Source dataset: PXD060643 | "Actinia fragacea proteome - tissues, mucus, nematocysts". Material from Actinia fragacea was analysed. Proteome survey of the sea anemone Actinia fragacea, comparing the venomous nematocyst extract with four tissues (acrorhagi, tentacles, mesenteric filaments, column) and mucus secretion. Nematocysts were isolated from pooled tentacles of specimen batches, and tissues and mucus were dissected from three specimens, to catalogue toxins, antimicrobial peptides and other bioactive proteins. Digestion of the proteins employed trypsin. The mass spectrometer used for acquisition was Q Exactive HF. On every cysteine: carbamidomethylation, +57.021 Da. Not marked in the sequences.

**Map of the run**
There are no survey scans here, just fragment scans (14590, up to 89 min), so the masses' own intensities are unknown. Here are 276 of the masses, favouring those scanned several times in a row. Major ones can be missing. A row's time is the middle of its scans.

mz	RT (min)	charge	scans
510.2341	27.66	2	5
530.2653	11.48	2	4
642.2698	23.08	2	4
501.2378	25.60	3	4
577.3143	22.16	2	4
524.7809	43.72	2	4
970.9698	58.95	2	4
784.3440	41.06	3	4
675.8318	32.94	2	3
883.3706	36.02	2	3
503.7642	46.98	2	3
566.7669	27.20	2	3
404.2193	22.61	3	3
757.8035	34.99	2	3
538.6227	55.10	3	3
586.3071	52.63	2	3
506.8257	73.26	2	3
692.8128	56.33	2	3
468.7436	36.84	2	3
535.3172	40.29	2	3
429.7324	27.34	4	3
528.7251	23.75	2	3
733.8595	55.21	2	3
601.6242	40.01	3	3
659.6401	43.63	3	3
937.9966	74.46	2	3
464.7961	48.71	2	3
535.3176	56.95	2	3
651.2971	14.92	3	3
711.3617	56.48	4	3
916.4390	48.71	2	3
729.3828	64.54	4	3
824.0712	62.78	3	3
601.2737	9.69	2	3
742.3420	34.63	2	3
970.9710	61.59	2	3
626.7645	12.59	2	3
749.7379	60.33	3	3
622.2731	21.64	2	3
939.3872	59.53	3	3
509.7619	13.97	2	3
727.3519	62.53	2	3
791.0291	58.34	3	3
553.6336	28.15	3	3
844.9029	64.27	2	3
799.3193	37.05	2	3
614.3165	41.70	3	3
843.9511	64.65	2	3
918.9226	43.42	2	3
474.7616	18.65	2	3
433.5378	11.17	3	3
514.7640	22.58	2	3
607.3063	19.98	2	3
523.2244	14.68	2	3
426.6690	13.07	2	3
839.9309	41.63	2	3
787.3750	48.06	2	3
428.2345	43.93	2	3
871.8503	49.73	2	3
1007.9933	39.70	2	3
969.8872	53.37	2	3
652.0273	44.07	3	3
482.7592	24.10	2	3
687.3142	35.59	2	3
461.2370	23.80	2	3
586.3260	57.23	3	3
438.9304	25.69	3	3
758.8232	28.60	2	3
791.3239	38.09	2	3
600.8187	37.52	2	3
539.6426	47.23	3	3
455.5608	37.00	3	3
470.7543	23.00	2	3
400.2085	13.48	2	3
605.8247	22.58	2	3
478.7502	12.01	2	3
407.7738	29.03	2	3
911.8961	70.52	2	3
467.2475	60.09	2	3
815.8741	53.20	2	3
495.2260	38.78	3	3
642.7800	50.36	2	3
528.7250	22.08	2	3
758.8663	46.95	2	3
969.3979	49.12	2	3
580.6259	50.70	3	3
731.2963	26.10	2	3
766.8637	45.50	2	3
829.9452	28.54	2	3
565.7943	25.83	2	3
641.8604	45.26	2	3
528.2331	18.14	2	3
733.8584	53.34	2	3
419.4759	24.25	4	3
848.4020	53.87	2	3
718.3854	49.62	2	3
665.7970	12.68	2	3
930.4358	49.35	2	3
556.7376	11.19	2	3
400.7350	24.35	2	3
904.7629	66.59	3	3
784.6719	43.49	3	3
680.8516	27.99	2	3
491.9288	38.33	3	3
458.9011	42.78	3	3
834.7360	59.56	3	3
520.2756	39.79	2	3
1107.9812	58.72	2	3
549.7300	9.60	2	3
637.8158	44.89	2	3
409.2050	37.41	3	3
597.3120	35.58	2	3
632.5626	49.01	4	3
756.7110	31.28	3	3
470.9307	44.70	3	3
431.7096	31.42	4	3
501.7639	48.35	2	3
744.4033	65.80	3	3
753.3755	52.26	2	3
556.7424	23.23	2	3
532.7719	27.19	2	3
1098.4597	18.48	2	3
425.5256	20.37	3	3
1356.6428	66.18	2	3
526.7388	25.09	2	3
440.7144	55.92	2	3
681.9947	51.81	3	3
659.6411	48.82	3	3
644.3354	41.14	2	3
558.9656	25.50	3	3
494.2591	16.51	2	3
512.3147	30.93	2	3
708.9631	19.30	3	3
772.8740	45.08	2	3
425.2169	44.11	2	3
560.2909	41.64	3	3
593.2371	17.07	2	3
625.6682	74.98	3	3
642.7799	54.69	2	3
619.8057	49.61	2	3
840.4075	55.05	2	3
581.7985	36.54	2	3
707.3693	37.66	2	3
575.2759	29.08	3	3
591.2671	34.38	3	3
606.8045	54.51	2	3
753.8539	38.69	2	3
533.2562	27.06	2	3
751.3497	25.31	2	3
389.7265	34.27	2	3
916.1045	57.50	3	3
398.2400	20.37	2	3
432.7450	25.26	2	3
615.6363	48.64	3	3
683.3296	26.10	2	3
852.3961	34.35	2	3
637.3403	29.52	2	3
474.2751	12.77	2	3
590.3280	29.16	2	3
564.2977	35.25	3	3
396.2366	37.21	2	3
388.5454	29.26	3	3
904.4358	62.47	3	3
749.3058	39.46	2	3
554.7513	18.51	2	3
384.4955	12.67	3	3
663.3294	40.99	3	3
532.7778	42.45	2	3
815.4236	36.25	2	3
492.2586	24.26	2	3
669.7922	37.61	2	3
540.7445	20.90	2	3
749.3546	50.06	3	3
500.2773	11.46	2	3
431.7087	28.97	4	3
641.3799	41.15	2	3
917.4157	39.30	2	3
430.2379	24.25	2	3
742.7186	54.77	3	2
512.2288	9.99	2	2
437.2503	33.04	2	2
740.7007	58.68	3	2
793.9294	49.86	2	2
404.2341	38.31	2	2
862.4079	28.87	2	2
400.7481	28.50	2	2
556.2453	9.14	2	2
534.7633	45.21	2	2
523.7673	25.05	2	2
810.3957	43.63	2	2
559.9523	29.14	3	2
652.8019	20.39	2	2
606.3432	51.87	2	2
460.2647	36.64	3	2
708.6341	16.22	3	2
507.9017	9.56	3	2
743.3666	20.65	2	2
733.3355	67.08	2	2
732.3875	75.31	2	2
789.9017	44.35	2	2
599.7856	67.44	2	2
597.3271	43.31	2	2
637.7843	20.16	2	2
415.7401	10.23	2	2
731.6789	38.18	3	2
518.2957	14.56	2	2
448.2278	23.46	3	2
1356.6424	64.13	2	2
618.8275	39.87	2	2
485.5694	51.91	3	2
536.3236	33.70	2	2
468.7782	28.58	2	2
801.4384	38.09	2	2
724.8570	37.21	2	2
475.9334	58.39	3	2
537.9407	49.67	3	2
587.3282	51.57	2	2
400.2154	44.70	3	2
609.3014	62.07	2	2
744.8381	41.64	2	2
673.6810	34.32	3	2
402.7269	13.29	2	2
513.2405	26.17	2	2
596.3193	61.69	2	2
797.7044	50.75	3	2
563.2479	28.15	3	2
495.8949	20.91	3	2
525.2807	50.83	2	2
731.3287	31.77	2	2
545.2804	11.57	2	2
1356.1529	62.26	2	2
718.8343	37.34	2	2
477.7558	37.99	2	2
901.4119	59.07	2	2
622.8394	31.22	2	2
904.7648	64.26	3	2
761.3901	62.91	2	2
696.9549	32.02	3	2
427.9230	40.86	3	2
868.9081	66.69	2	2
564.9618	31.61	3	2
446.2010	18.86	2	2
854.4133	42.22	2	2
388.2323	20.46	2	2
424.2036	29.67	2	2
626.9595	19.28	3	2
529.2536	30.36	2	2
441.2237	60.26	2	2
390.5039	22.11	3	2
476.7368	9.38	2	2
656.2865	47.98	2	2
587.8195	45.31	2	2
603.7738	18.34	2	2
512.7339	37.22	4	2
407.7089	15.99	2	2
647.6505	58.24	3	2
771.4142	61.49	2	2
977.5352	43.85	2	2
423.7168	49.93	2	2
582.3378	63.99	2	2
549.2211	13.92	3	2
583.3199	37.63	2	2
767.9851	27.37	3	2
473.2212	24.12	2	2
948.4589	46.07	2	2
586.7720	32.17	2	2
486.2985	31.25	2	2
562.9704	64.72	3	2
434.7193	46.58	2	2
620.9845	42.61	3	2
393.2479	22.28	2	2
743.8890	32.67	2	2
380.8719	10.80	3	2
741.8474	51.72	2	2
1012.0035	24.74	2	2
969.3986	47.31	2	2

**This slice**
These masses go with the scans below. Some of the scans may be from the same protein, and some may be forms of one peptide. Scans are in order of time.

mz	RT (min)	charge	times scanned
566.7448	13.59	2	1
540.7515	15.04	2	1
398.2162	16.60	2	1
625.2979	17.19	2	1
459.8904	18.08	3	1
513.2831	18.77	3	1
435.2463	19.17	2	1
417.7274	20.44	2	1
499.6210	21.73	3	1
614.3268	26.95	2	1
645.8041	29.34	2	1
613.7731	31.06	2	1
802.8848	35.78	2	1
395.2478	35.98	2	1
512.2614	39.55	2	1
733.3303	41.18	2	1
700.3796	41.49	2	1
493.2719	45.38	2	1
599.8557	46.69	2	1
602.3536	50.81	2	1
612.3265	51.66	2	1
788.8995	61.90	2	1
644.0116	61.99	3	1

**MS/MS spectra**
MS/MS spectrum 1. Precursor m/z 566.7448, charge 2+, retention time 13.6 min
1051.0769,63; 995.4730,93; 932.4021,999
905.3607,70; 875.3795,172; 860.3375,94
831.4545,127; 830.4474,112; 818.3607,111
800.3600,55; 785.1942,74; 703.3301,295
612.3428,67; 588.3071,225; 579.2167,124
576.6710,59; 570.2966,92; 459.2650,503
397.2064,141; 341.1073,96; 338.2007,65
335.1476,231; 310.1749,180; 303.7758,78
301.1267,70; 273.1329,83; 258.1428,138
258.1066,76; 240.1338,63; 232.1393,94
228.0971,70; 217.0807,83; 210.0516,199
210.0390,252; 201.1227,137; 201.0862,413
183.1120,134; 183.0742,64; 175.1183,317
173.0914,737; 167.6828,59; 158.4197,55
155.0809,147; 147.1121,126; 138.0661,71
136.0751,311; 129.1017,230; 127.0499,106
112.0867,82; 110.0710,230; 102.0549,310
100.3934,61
Match: AEGGDDEGGLGR
Probability: 99%
Not ruled out: none close
Protein: Catenin alpha-2-like (LOC116299831, A0A6P8IB19, Actinia tenebrosa)
Assignments: y10+ 932.4021, a2+ 173.0914, y5+ 459.2650, b2+ 201.0862, y1+ 175.1183, imm(E) 102.0549, y7+ 703.3301, y6+ 588.3071, y9+ 875.3795, y8+ 818.3607, y2+ 232.1393, y6-H2O+ 570.2966, imm(R-NH3) 112.0867, b3+ 258.1066, b2-H2O+ 183.0742

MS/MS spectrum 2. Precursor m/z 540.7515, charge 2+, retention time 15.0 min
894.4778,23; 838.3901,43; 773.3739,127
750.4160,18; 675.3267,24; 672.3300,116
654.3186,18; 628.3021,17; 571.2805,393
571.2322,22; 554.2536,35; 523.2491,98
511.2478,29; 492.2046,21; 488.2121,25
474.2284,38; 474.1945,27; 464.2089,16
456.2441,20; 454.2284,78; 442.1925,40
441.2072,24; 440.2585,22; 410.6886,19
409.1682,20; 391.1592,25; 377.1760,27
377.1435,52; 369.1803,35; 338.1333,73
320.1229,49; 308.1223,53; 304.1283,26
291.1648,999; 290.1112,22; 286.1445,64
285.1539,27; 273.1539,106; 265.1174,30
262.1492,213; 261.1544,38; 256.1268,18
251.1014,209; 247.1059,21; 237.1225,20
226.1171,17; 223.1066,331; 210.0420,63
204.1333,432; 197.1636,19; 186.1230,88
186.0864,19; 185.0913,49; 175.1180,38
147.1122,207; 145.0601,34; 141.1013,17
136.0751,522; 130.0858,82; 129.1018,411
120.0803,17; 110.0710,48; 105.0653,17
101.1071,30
Match: SGYTTPPDSR
Probability: 99%
Not ruled out: none close
Protein: Myosin-10-like (LOC116307794, A0A6P8J216, Actinia tenebrosa)
Assignments: imm(Y) 136.0751, y5+ 571.2805, y2+ 262.1492, y7+ 773.3739, y6+ 672.3300, y5++ 286.1445, b3+ 308.1223, y1+ 175.1180, y4+ 474.2284, y5-NH3+ 554.2536, b2+ 145.0601, y3+ 377.1760, b4-H2O+ 391.1592, b3-H2O+ 290.1112, b5-H2O+ 492.2046, b4+ 409.1682, y6-H2O+ 654.3186

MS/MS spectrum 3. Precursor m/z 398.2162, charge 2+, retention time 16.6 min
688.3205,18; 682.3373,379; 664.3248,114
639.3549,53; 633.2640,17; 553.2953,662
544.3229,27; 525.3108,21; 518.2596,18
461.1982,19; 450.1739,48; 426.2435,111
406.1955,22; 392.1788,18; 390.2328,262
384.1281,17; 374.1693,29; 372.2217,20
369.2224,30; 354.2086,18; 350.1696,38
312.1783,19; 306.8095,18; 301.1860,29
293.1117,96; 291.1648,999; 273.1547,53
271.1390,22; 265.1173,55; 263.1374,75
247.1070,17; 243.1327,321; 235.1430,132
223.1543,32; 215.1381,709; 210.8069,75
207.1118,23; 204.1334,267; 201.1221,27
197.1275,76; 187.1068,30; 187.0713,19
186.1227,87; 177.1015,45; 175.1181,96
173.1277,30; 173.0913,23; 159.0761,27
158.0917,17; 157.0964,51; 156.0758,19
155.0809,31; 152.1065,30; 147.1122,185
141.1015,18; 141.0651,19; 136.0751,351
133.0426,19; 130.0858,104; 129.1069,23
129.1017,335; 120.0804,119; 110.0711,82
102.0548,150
Match: LEYVSGK
Probability: 99%
Not ruled out: none close
Protein: Uncharacterized protein LOC116303204 (LOC116303204, A0A6P8INV8, Actinia tenebrosa)
Assignments: y3+ 291.1648, a2+ 215.1381, y5+ 553.2953, y6+ 682.3373, imm(Y) 136.0751, y1-H2O+ 129.1017, b2+ 243.1327, y2+ 204.1334, y4+ 390.2328, y1+ 147.1122, imm(E) 102.0548, YV-CO internal 235.1430, y6-H2O+ 664.3248, y1-NH3+ 130.0858, EY internal 293.1117, y2-H2O+ 186.1227, YV internal 263.1374, EY-CO internal 265.1173, y3-H2O+ 273.1547, YVS internal 350.1696, y2-NH3+ 187.1068, EYV-H2O internal 374.1693, b3+ 406.1955, y4-H2O+ 372.2217, EYV internal 392.1788

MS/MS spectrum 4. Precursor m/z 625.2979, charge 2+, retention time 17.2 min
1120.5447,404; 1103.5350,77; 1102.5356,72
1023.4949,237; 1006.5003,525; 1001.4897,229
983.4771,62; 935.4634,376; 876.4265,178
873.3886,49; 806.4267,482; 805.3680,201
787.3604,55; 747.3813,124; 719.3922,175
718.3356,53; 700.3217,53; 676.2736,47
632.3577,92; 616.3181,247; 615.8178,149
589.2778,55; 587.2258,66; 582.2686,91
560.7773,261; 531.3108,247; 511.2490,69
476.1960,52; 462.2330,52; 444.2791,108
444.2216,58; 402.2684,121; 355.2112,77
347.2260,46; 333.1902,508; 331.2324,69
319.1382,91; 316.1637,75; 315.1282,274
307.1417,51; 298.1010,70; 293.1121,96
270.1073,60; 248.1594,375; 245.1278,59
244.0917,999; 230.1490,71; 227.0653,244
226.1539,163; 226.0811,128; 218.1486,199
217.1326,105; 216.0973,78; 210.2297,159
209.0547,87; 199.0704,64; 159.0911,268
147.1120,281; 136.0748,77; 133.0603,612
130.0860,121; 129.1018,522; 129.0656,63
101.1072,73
Match: DQAESSTEAIAK
Probability: 99%
Not ruled out: none close
Protein: Myosin-10-like (LOC116307794, A0A6P8J216, Actinia tenebrosa)
Assignments: b2+ 244.0917, y10+ 1006.5003, y1-H2O+ 129.1018, y8+ 806.4267, y9+ 935.4634, y1+ 147.1120, b3+ 315.1282, y5+ 531.3108, b2-NH3+ 227.0653, y2+ 218.1486, y7+ 719.3922, b2-H2O+ 226.0811, y4+ 402.2684, y1-NH3+ 130.0860, y6+ 632.3577, a2+ 216.0973, imm(K) 101.1072, b3-NH3+ 298.1010, y3+ 331.2324
Likely interfering peptide: KPFETDSPVTK, charge 2, m/z 624.83; its peaks: b2+ 226.1539, y2+ 248.1594, y3+ 347.2260, y4+ 444.2791, b6+ 718.3356, y7+ 747.3813, b7+ 805.3680, y8+ 876.4265, b9+ 1001.4897, y9+ 1023.4949, b10+ 1102.5356, y10+ 1120.5447

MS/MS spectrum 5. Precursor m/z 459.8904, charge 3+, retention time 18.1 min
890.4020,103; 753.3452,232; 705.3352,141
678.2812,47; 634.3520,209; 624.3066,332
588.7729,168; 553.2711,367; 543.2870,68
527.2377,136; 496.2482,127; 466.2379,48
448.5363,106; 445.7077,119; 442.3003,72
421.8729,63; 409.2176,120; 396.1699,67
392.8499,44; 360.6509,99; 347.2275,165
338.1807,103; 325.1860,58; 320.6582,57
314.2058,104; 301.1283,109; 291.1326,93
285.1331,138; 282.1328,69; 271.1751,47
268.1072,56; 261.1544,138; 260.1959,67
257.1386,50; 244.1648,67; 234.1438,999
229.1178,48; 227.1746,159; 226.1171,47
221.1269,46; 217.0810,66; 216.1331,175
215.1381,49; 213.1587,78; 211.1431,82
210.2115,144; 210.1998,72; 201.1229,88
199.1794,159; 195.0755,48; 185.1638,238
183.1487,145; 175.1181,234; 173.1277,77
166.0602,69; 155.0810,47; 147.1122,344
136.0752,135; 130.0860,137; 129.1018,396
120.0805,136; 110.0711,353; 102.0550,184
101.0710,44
Match: NPIYHEAGSAYR
Probability: 99%
Not ruled out: none close
Protein: Protein phosphatase 1 regulatory subunit 7-like (LOC116304666, A0A6P8IW43, Actinia tenebrosa)
Assignments: y5+ 553.2711, imm(H) 110.0711, y6+ 624.3066, y1+ 175.1181, y7+ 753.3452, imm(E) 102.0550, y9++ 527.2377, imm(Y) 136.0752, y4+ 496.2482, y3+ 409.2176, y8++ 445.7077, y2+ 338.1807, y8+ 890.4020, y11+++ 421.8729, b3+ 325.1860, b2-NH3+ 195.0755

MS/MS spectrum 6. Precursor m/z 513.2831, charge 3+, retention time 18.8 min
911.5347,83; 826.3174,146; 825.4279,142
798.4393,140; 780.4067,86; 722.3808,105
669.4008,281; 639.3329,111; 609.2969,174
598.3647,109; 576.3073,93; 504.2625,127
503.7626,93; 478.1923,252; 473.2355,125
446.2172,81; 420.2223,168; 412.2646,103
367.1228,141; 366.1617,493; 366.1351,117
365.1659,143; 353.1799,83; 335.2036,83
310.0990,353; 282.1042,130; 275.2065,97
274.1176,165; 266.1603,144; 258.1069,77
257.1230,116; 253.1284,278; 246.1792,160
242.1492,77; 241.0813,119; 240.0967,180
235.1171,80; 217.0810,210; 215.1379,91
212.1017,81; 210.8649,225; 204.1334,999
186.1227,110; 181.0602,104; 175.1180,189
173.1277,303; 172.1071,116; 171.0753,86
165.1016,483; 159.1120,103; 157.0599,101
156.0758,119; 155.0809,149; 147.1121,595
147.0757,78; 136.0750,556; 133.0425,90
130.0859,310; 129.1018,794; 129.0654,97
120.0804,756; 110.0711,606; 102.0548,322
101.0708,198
Match: QQIQELEASVHKK
Probability: 99%
Not ruled out: none close
Protein: Myosin-10-like (LOC116307794, A0A6P8J216, Actinia tenebrosa)
Assignments: y1-H2O+ 129.1018, imm(H) 110.0711, y1+ 147.1121, imm(E) 102.0548, y1-NH3+ 130.0859, y6+ 669.4008, a1+ 101.0708, b2-NH3+ 240.0967, b5-H2O+ 609.2969, y7+ 798.4393, b2+ 257.1230, y5+ 598.3647, b6-H2O+ 722.3808, y3+ 412.2646, y2+ 275.2065, y10-NH3++ 576.3073, y6++ 335.2036, b3-NH3+ 353.1799, y8+ 911.5347

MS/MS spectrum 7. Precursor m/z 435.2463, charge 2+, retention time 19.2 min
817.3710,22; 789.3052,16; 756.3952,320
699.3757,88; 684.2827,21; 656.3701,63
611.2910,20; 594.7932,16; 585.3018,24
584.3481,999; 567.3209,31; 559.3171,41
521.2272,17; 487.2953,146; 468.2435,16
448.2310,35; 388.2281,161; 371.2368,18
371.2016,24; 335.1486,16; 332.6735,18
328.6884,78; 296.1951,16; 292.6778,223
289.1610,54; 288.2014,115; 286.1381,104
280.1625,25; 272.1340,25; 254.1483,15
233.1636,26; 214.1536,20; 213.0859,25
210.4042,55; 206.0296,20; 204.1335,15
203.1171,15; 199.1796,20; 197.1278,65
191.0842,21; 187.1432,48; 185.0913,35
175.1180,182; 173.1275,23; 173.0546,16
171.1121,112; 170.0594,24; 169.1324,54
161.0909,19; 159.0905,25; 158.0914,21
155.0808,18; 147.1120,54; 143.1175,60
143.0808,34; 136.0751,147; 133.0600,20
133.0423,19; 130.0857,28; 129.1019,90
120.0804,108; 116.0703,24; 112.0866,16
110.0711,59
Match: IGDPVVNR
Probability: 99%
Not ruled out: none close
Protein: Heat shock 70 kDa protein 4-like isoform X1 (LOC116299018, A0A6P8I4K5, Actinia tenebrosa)
Assignments: y5+ 584.3481, y7+ 756.3952, y5++ 292.6778, y1+ 175.1180, y3+ 388.2281, y4+ 487.2953, b2+ 171.1121, b3+ 286.1381, y6+ 699.3757, PV internal 197.1278, a2+ 143.1175, y2+ 289.1610, PV-CO internal 169.1324, DP-CO internal 185.0913, y5-NH3+ 567.3209, DP internal 213.0859, y2-NH3+ 272.1340, y3-NH3+ 371.2016, y1-NH3+ 158.0914, GD internal 173.0546, imm(R-NH3) 112.0866, PVV internal 296.1951

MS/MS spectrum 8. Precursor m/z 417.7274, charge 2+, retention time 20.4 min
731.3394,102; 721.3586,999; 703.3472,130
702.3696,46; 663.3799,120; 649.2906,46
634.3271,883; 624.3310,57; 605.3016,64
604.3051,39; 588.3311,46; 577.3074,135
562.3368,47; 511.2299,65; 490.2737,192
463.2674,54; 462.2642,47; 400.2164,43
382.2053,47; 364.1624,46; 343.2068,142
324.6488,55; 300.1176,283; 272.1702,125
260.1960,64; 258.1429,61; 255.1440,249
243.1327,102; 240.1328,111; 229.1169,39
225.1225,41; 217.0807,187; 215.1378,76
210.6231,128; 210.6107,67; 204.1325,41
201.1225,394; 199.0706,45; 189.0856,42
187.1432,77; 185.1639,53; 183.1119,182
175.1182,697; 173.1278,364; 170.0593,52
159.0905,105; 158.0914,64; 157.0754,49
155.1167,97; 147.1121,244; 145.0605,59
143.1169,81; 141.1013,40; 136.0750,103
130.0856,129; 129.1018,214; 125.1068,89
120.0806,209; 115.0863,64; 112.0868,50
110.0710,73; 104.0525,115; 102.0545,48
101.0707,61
Match: LSGSFAPR
Probability: 99%
Not ruled out: none close
Protein: 40S ribosomal protein S4 (LOC116290685, A0A6P8HDA6, Actinia tenebrosa)
Assignments: y7+ 721.3586, y6+ 634.3271, y1+ 175.1182, b2+ 201.1225, a2+ 173.1278, y2-NH3+ 255.1440, imm(F) 120.0806, y4+ 490.2737, b2-H2O+ 183.1119, y3+ 343.2068, y5+ 577.3074, y7-H2O+ 703.3472, y2+ 272.1702, b3-H2O+ 240.1328, y1-NH3+ 158.0914, b3+ 258.1429, SG internal 145.0605, imm(R-NH3) 112.0868

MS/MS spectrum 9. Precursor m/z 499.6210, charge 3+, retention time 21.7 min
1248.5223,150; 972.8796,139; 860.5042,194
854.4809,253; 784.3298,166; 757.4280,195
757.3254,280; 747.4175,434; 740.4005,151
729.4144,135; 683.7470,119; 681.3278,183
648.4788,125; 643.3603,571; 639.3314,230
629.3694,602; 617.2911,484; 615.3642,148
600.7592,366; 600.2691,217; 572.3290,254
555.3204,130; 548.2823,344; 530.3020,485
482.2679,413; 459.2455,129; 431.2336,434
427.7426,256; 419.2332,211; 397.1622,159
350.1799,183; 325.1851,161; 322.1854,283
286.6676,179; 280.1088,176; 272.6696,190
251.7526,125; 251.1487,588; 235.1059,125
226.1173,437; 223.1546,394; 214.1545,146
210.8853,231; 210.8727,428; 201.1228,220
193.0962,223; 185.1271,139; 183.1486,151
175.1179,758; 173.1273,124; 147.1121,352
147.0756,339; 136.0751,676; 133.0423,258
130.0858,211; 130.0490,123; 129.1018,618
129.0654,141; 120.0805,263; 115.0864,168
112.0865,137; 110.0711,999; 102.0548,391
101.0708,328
Match: HIHALAPQVVNAAR
Probability: 99%
Not ruled out: none close
Protein: Catenin alpha-2-like (LOC116299831, A0A6P8IB19, Actinia tenebrosa)
Assignments: imm(H) 110.0711, y1+ 175.1179, y6+ 629.3694, b2+ 251.1487, b6+ 643.3603, y5+ 530.3020, y4+ 431.2336, a2+ 223.1546, imm(Q) 101.0708, b6++ 322.1854, y8++ 427.7426, b5+ 572.3290, y8+ 854.4809, y8-NH3++ 419.2332, y7+ 757.4280, b5++ 286.6676, PQV internal 325.1851, y7-NH3+ 740.4005, imm(R-NH3) 112.0865, y11++ 555.3204, b4+ 459.2455

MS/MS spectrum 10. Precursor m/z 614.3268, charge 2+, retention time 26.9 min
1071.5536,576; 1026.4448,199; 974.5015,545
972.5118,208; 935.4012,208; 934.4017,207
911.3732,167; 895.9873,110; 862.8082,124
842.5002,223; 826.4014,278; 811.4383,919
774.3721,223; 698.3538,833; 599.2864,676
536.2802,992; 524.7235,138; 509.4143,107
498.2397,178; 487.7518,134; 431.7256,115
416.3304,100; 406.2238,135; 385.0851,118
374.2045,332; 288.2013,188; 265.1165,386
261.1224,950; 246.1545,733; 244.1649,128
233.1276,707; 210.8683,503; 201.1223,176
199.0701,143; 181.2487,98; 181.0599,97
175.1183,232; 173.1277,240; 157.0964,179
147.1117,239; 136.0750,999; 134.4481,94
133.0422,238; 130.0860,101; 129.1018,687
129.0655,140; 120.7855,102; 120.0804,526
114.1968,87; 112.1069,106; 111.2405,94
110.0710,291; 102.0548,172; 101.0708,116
Match: GVPYLVTHDAR
Probability: 99%
Not ruled out: none close
Protein: 40S ribosomal protein S4 (LOC116290685, A0A6P8HDA6, Actinia tenebrosa)
Assignments: imm(Y) 136.0750, y9++ 536.2802, PY internal 261.1224, y7+ 811.4383, y6+ 698.3538, y2+ 246.1545, PY-CO internal 233.1276, a2+ 129.1018, y5+ 599.2864, y9+ 1071.5536, y8+ 974.5015, PYL internal 374.2045, imm(H) 110.0710, VT-CO internal 173.1277, y1+ 175.1183, b2+ 157.0964, y4+ 498.2397, VT internal 201.1223, y7++ 406.2238, y8++ 487.7518

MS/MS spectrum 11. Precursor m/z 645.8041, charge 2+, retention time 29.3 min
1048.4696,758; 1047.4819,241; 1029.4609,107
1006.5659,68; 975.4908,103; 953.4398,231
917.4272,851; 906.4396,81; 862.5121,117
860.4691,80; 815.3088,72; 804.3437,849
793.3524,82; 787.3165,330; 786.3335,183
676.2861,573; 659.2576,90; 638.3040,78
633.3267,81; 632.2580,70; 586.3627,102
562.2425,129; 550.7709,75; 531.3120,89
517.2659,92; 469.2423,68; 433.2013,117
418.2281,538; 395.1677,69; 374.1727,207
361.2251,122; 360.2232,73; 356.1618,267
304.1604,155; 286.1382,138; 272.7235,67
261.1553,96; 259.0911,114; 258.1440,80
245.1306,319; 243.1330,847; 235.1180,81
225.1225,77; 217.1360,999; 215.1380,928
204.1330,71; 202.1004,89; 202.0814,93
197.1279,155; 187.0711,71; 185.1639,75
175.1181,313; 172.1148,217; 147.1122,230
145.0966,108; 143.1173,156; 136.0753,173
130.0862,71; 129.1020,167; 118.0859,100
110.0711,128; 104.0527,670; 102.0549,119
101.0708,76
Match: ELMLQNEEER
Probability: 99%
Not ruled out: none close
Protein: Myosin-10-like (LOC116307794, A0A6P8J216, Actinia tenebrosa)
Assignments: LM-CO internal 217.1360, a2+ 215.1380, y7+ 917.4272, y6+ 804.3437, b2+ 243.1330, y8+ 1048.4696, imm(M) 104.0527, y5+ 676.2861, y6-NH3+ 787.3165, LM internal 245.1306, y1+ 175.1181, b3-H2O+ 356.1618, b3+ 374.1727, y6-H2O+ 786.3335, y2+ 304.1604, y4+ 562.2425, a1+ 102.0549, y3+ 433.2013, EE internal 259.0911, y5-NH3+ 659.2576, b2-H2O+ 225.1225, imm(Q) 101.0708, b4-H2O+ 469.2423

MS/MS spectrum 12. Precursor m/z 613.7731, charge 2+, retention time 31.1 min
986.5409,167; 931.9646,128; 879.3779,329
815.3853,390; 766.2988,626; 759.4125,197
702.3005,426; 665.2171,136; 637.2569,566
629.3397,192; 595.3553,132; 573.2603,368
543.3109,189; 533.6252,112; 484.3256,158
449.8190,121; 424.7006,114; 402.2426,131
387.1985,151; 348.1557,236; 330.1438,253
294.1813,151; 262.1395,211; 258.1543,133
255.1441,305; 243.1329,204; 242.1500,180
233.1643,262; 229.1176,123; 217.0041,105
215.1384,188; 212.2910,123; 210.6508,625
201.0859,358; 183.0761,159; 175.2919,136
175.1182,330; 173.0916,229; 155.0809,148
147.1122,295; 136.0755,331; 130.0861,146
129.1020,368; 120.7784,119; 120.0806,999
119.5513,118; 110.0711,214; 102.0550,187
Match: EAFLEADEM[+15.9949]R
Probability: 99%
Not ruled out: none close
Protein: Myosin-10-like (LOC116307794, A0A6P8J216, Actinia tenebrosa)
Assignments: imm(F) 120.0806, y6+ 766.2988, y5+ 637.2569, y6-CH4SO+ 702.3005, y7-CH4SO+ 815.3853, y5-CH4SO+ 573.2603, b2+ 201.0859, y1+ 175.1182, y7+ 879.3779, b3-H2O+ 330.1438, b3+ 348.1557, a2+ 173.0916, a1+ 102.0550, b2-H2O+ 183.0761, y3-CH4SO+ 387.1985, y2-CH4SO+ 258.1543

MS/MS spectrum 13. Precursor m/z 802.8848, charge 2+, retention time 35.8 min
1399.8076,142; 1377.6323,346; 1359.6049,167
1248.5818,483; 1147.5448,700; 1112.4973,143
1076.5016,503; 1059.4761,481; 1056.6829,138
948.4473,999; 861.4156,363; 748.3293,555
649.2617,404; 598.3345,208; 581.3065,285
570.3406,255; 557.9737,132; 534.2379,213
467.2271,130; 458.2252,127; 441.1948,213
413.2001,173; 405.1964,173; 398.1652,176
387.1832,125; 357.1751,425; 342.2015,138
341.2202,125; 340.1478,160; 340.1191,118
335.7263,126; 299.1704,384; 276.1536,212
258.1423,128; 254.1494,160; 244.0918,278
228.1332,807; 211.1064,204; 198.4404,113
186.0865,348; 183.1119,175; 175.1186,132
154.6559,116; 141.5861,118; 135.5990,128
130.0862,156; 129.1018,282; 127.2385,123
Match: LNETAQSLVDEEEK
Probability: 99%
Not ruled out: none close
Protein: Myosin-10-like (LOC116307794, A0A6P8J216, Actinia tenebrosa)
Assignments: y8+ 948.4473, b2+ 228.1332, y10+ 1147.5448, y6+ 748.3293, y9+ 1076.5016, y11+ 1248.5818, y9-NH3+ 1059.4761, b3+ 357.1751, y5+ 649.2617, y7+ 861.4156, y12+ 1377.6323, y1-H2O+ 129.1018, NE internal 244.0918, b4-NH3+ 441.1948, y4+ 534.2379, y2+ 276.1536, b2-NH3+ 211.1064, y3+ 405.1964, b3-NH3+ 340.1478, y1-NH3+ 130.0862, y2-H2O+ 258.1423, b4+ 458.2252, y3-H2O+ 387.1832

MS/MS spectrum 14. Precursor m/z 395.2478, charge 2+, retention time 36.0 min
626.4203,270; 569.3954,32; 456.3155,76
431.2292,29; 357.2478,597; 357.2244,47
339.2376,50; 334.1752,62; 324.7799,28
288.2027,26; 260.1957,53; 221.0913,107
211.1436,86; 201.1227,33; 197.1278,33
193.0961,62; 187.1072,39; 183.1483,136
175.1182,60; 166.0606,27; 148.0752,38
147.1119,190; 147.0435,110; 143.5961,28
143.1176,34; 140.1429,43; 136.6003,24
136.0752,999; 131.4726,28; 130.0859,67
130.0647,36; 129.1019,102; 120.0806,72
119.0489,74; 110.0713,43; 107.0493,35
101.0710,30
Match: YGLVPIK
Probability: 99%
Not ruled out: none close
Protein: Complement C3-like isoform X1 (LOC116308248, A0A6P8J3B6, Actinia tenebrosa)
Assignments: imm(Y) 136.0752, y3+ 357.2478, y6+ 626.4203, y1+ 147.1119, PI-CO internal 183.1483, b2+ 221.0913, y1-H2O+ 129.1019, PI internal 211.1436, y4+ 456.3155, y1-NH3+ 130.0859, b3+ 334.1752, a2+ 193.0961, y2+ 260.1957, y3-H2O+ 339.2376, VP internal 197.1278, y5+ 569.3954

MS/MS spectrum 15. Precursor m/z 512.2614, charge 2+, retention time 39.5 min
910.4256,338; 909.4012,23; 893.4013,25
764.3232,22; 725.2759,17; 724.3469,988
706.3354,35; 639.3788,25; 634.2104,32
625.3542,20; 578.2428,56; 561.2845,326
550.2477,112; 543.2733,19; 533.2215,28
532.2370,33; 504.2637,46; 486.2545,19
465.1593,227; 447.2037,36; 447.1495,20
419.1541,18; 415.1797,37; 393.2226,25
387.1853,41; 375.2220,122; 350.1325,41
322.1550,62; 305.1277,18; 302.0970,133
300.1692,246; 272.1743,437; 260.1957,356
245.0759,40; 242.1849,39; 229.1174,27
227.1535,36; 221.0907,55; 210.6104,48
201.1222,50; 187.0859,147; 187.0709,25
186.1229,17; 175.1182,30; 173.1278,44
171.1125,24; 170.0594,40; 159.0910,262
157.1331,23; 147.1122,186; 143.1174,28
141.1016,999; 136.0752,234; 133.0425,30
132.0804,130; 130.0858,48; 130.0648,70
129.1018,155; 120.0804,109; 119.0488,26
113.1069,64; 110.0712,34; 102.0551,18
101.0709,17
Match: IWYGEDLK
Probability: 99%
Not ruled out: none close
Protein: Uncharacterized protein LOC116303204 (LOC116303204, A0A6P8INV8, Actinia tenebrosa)
Assignments: y6+ 724.3469, a2+ 272.1743, y2+ 260.1957, y7+ 910.4256, y5+ 561.2845, imm(W) 159.0910, b2+ 300.1692, imm(Y) 136.0752, YGED internal 465.1593, y1+ 147.1122, y1-H2O+ 129.1018, GED internal 302.0970, y3+ 375.2220, YG internal 221.0907, DL-CO internal 201.1222, y1-NH3+ 130.0858, y4+ 504.2637, YGE internal 350.1325, ED internal 245.0759, y2-H2O+ 242.1849, GEDL internal 415.1797, y7-NH3++ 447.2037, y6-H2O+ 706.3354, DL internal 229.1174, y7-NH3+ 893.4013, GE internal 187.0709, b6+ 764.3232, y4-H2O+ 486.2545, y5-H2O+ 543.2733, imm(E) 102.0551

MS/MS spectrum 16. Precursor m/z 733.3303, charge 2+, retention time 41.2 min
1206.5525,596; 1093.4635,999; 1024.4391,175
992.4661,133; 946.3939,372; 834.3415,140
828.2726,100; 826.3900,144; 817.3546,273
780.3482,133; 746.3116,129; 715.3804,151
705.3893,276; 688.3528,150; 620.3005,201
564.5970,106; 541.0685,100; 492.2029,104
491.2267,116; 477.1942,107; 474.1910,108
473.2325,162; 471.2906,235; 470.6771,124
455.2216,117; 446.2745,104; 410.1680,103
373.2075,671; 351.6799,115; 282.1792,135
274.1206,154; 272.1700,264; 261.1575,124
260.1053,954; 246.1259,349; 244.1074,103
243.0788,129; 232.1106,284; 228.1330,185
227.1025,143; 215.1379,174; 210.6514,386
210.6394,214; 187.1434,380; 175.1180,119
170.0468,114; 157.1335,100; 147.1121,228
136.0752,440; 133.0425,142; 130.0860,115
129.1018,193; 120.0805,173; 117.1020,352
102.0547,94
Match: VCIFEAEEDPEK
Probability: 99%
Not ruled out: none close
Protein: Basic leucine zipper and W2 domain-containing protein 1-like (LOC116300037, A0A6P8IBI0, Actinia tenebrosa)
Assignments: b2+ 260.1053, y3+ 373.2075, y10+ 1206.5525, y8+ 946.3939, a2+ 232.1106, y7+ 817.3546, y1+ 147.1121, y1-H2O+ 129.1018, imm(F) 120.0805, imm(C(cam)) 133.0425, y6+ 746.3116, y1-NH3+ 130.0860, FEAE internal 477.1942, imm(E) 102.0547

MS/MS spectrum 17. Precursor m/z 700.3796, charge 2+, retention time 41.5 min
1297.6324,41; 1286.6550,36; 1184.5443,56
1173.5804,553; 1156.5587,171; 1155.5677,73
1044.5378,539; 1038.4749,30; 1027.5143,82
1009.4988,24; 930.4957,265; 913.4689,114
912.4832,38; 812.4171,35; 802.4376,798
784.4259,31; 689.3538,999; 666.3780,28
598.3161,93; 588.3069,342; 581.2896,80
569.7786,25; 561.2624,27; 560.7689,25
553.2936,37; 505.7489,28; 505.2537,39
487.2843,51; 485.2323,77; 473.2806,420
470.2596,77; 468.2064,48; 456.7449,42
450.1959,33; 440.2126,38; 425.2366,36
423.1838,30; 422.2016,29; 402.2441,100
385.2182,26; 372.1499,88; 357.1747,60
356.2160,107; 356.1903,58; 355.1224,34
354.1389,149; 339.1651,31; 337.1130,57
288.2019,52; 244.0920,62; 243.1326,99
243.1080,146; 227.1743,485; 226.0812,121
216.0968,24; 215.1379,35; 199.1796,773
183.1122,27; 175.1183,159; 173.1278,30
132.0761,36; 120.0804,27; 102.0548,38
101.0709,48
Match: LLENQLTDANIR
Probability: 99%
Not ruled out: none close
Protein: Myosin-10-like (LOC116307794, A0A6P8J216, Actinia tenebrosa)
Assignments: y6+ 689.3538, y7+ 802.4376, a2+ 199.1796, y10+ 1173.5804, y9+ 1044.5378, b2+ 227.1743, y4+ 473.2806, y5+ 588.3069, y8+ 930.4957, y10-NH3+ 1156.5587, y1+ 175.1183, ENQ-H2O internal 354.1389, NQ internal 243.1080, EN-H2O internal 226.0812, y8-NH3+ 913.4689, b3+ 356.2160, y3+ 402.2441, LE internal 243.1326, b5+ 598.3161, ENQ internal 372.1499, y9-NH3+ 1027.5143, b5-NH3+ 581.2896, LENQ internal 485.2323, b4+ 470.2596, y10-H2O+ 1155.5677, EN internal 244.0920, LEN internal 357.1747, NQL internal 356.1903, y2+ 288.2019, imm(Q) 101.0709, y8-H2O++ 456.7449, y8-H2O+ 912.4832, imm(E) 102.0548, y11+ 1286.6550, LT internal 215.1379, LEN-H2O internal 339.1651, y7-H2O+ 784.4259, y3-NH3+ 385.2182, EN-CO internal 216.0968

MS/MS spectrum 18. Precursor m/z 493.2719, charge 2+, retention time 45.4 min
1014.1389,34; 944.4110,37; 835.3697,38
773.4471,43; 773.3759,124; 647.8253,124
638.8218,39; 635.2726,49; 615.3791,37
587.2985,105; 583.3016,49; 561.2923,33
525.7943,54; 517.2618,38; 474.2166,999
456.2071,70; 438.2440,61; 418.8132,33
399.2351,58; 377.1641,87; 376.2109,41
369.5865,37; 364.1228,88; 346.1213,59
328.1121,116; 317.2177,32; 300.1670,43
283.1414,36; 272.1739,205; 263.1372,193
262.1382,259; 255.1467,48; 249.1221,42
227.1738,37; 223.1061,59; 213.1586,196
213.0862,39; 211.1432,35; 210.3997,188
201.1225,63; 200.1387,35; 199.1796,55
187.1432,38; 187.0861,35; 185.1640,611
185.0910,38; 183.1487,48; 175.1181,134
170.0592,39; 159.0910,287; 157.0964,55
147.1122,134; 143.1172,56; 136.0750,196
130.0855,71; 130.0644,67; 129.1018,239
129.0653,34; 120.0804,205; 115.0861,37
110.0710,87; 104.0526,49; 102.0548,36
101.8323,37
Match: LVWIPDDK
Probability: 99%
Not ruled out: none close
Protein: Myosin-10-like (LOC116307794, A0A6P8J216, Actinia tenebrosa)
Assignments: y4+ 474.2166, a2+ 185.1640, imm(W) 159.0910, y2+ 262.1382, y1-H2O+ 129.1018, WI-CO internal 272.1739, b2+ 213.1586, y1+ 147.1122, y6+ 773.3759, PDD internal 328.1121, y5+ 587.2985, y3+ 377.1641, y1-NH3+ 130.0855, y4-H2O+ 456.2071, b3+ 399.2351, IP-CO internal 183.1487, WI internal 300.1670, PD internal 213.0862, PD-CO internal 185.0910, IP internal 211.1432

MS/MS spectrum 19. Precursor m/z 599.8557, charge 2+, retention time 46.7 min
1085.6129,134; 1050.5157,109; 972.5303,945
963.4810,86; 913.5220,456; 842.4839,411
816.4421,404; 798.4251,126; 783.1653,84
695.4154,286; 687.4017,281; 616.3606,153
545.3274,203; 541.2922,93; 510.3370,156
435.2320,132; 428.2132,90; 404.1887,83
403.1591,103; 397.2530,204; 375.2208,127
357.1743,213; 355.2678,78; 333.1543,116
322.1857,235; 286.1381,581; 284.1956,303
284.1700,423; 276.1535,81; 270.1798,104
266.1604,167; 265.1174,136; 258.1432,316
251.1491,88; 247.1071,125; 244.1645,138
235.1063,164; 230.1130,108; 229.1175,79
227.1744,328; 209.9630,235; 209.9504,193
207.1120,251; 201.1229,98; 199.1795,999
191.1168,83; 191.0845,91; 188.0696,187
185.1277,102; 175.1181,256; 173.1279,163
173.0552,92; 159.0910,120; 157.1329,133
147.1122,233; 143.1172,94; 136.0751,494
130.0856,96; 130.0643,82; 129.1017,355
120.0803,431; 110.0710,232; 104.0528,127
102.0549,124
Match: ILGVEAAGIVEK
Probability: 99%
Not ruled out: none close
Protein: Probable quinone oxidoreductase (LOC116297740, A0A6P8HZU0, Actinia tenebrosa)
Assignments: a2+ 199.1795, y10+ 972.5303, y8+ 816.4421, y1-H2O+ 129.1017, b2+ 227.1744, y2-H2O+ 258.1432, b3+ 284.1956, y7+ 687.4017, y1+ 147.1122, y5+ 545.3274, y6+ 616.3606, y11+ 1085.6129, y3+ 375.2208, y8-H2O+ 798.4251, imm(E) 102.0549, LGV internal 270.1798, y1-NH3+ 130.0856, y2+ 276.1535
Likely interfering peptide: DGLAFNAIIHK, charge 2, m/z 599.83; its peaks: b2+ 173.0552, y2+ 284.1700, b3+ 286.1381, b4+ 357.1743, y3+ 397.2530, y4+ 510.3370, y6+ 695.4154, y7+ 842.4839, y8+ 913.5220

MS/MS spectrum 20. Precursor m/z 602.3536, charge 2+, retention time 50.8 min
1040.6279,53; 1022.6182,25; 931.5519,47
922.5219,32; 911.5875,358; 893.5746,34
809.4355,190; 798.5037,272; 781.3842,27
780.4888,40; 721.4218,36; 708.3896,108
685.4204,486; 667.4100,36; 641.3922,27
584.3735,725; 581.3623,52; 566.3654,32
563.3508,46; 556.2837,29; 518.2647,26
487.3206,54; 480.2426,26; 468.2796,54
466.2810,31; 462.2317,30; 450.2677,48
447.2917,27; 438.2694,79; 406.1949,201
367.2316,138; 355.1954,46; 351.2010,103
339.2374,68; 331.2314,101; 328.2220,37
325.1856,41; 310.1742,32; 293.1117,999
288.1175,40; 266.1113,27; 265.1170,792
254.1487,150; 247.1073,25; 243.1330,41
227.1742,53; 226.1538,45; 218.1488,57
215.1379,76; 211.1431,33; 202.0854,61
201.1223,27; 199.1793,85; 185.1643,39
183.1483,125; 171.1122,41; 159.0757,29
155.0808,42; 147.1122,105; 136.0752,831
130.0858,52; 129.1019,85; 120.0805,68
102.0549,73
Match: YELLTPGVIAK
Probability: 99%
Not ruled out: none close
Protein: Myosin-10-like (LOC116307794, A0A6P8J216, Actinia tenebrosa)
Assignments: b2+ 293.1117, imm(Y) 136.0752, a2+ 265.1170, y6+ 584.3735, y7+ 685.4204, y9+ 911.5875, y8+ 798.5037, b3+ 406.1949, PGV internal 254.1487, PGVI internal 367.2316, y1+ 147.1122, y3+ 331.2314, LL-CO internal 199.1793, y1-H2O+ 129.1019, PGVIA internal 438.2694, LT internal 215.1379, imm(E) 102.0549, y2+ 218.1488, y5+ 487.3206, y10+ 1040.6279, LL internal 227.1742, y1-NH3+ 130.0858, TPGV internal 355.1954, PG internal 155.0808, EL internal 243.1330, y8-H2O+ 780.4888, LLT internal 328.2220, y7-H2O+ 667.4100, y9-H2O+ 893.5746, y9-H2O++ 447.2917, y2-NH3+ 201.1223, y10-H2O+ 1022.6182

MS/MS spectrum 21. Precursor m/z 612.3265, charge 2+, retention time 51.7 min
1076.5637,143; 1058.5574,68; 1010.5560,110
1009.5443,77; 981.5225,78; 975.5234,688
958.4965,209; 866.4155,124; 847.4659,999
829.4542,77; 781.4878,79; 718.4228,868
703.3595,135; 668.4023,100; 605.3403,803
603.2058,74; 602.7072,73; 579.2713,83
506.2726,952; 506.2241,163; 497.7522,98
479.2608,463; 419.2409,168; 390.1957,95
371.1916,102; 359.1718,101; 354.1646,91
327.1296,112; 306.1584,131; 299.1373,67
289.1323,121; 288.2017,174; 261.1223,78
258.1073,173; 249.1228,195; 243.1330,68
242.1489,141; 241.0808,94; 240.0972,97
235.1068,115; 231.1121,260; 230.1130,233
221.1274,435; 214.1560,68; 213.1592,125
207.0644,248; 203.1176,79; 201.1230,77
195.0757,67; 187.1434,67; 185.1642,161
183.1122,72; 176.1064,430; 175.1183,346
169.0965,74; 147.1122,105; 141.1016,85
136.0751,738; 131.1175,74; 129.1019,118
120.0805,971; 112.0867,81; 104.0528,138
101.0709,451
Match: FTQELVSIMR
Probability: 99%
Not ruled out: none close
Protein: Guanine nucleotide-binding protein G(I) subunit alpha (LOC116305144, A0A6P8IXW1, Actinia tenebrosa)
Assignments: y7+ 847.4659, imm(F) 120.0805, y4+ 506.2726, y6+ 718.4228, y5+ 605.3403, y8+ 975.5234, y8-H2O++ 479.2608, imm(Q) 101.0709, a2+ 221.1274, y1+ 175.1183, b2-H2O+ 231.1121, TQ internal 230.1130, y8-NH3+ 958.4965, b2+ 249.1228, QE internal 258.1073, y3+ 419.2409, b4+ 506.2241, LV-CO internal 185.1642, y9+ 1076.5637, imm(M) 104.0528, y2+ 306.1584, LV internal 213.1592, y2-NH3+ 289.1323, QEL internal 371.1916, b3-H2O+ 359.1718, QE-H2O internal 240.0972, imm(R-NH3) 112.0867, SI internal 201.1230, y7-H2O+ 829.4542, SI-H2O internal 183.1122, y9-H2O+ 1058.5574, EL internal 243.1330

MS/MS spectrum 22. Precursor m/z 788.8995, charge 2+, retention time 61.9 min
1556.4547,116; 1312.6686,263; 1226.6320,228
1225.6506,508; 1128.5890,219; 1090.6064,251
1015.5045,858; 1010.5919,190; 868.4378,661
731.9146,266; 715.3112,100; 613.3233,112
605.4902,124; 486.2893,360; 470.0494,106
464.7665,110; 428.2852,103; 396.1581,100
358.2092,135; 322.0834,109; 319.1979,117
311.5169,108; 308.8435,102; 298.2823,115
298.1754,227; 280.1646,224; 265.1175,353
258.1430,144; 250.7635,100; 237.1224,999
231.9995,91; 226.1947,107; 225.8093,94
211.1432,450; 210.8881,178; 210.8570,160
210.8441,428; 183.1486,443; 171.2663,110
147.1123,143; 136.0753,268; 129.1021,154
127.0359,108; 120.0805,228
Match: TYSPLFAEFTTTAK
Probability: 99%
Not ruled out: none close
Protein: Basic leucine zipper and W2 domain-containing protein 1-like (LOC116300037, A0A6P8IBI0, Actinia tenebrosa)
Assignments: a2+ 237.1224, y9+ 1015.5045, y8+ 868.4378, y11+ 1225.6506, PL internal 211.1432, PL-CO internal 183.1486, b2+ 265.1175, imm(Y) 136.0753, y12+ 1312.6686, imm(F) 120.0805, SPL internal 298.1754, SPL-H2O internal 280.1646, y10+ 1128.5890, y1-H2O+ 129.1021, y1+ 147.1123, PLF internal 358.2092, y3+ 319.1979, y11++ 613.3233

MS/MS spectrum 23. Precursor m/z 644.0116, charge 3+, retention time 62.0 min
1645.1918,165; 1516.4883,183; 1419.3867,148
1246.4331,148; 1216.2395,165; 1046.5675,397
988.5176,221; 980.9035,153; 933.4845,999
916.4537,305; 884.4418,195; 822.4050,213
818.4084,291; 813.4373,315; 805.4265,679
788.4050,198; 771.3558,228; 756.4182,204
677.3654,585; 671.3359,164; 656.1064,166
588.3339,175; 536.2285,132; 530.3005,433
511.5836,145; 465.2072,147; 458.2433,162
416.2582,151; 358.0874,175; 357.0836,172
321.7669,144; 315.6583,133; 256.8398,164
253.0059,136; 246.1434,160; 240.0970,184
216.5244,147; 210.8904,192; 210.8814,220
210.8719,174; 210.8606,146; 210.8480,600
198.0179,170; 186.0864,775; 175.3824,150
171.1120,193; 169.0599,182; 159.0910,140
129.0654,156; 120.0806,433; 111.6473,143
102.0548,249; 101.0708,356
Match: GQLSQEQIIQQFNQLR
Probability: 99%
Not ruled out: none close
Protein: Prefoldin subunit 2-like (LOC116291825, A0A6P8HEP8, Actinia tenebrosa)
Assignments: y7+ 933.4845, b2+ 186.0864, y6+ 805.4265, y5+ 677.3654, y4+ 530.3005, imm(F) 120.0806, y8+ 1046.5675, imm(Q) 101.0708, y7-NH3+ 916.4537, imm(E) 102.0548, b7+ 771.3558, y6-NH3+ 788.4050, b8+ 884.4418, b2-NH3+ 169.0599, y3+ 416.2582

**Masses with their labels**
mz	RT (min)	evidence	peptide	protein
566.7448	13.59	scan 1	AEGGDDEGGLGR	Catenin alpha-2-like (A0A6P8IB19)
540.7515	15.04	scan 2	SGYTTPPDSR	Myosin-10-like (A0A6P8J216)
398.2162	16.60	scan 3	LEYVSGK	Uncharacterized protein LOC116303204 (A0A6P8INV8)
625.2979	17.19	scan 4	DQAESSTEAIAK	Myosin-10-like (A0A6P8J216)
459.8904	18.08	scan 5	NPIYHEAGSAYR	Protein phosphatase 1 regulatory subunit 7-like (A0A6P8IW43)
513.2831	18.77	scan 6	QQIQELEASVHKK	Myosin-10-like (A0A6P8J216)
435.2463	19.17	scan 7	IGDPVVNR	Heat shock 70 kDa protein 4-like isoform X1 (A0A6P8I4K5)
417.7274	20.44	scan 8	LSGSFAPR	40S ribosomal protein S4 (A0A6P8HDA6)
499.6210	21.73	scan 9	HIHALAPQVVNAAR	Catenin alpha-2-like (A0A6P8IB19)
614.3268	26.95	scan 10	GVPYLVTHDAR	40S ribosomal protein S4 (A0A6P8HDA6)
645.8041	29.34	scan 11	ELMLQNEEER	Myosin-10-like (A0A6P8J216)
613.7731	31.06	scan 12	EAFLEADEM[+15.9949]R	Myosin-10-like (A0A6P8J216)
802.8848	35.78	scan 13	LNETAQSLVDEEEK	Myosin-10-like (A0A6P8J216)
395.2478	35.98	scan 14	YGLVPIK	Complement C3-like isoform X1 (A0A6P8J3B6)
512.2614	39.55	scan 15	IWYGEDLK	Uncharacterized protein LOC116303204 (A0A6P8INV8)
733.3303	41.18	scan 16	VCIFEAEEDPEK	Basic leucine zipper and W2 domain-containing protein 1-like (A0A6P8IBI0)
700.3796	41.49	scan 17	LLENQLTDANIR	Myosin-10-like (A0A6P8J216)
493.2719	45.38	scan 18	LVWIPDDK	Myosin-10-like (A0A6P8J216)
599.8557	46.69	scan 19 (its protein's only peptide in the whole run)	ILGVEAAGIVEK	Probable quinone oxidoreductase (A0A6P8HZU0) (rests on one peptide)
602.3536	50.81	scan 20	YELLTPGVIAK	Myosin-10-like (A0A6P8J216)
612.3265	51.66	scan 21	FTQELVSIMR	Guanine nucleotide-binding protein G(I) subunit alpha (A0A6P8IXW1)
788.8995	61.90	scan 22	TYSPLFAEFTTTAK	Basic leucine zipper and W2 domain-containing protein 1-like (A0A6P8IBI0)
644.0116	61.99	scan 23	GQLSQEQIIQQFNQLR	Prefoldin subunit 2-like (A0A6P8HEP8)

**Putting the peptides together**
- Scans 1 and 9: 2 peptides of Catenin alpha-2-like (LOC116299831, A0A6P8IB19, Actinia tenebrosa). These scans cover residues 463-476 and 686-697 of its 1272 residues.
- Scans 2, 4, 6, 11, 12, 13, 17, 18 and 20: 9 peptides of Myosin-10-like (LOC116307794, A0A6P8J216, Actinia tenebrosa). These scans cover residues 29-36, 412-423, 716-726, 889-898, 996-1009, 1064-1076, 1244-1255, 1841-1850 and 1929-1938 of its 1961 residues.
- Scans 3 and 15: 2 peptides of Uncharacterized protein LOC116303204 (LOC116303204, A0A6P8INV8, Actinia tenebrosa). These scans cover residues 86-92 and 177-184 of its 205 residues.
- Scans 8 and 10: 2 peptides of 40S ribosomal protein S4 (LOC116290685, A0A6P8HDA6, Actinia tenebrosa). These scans cover residues 51-58 and 163-173 of its 290 residues.
- Scans 16 and 22: 2 peptides of Basic leucine zipper and W2 domain-containing protein 1-like (LOC116300037, A0A6P8IBI0, Actinia tenebrosa). These scans cover residues 99-110 and 327-340 of its 424 residues.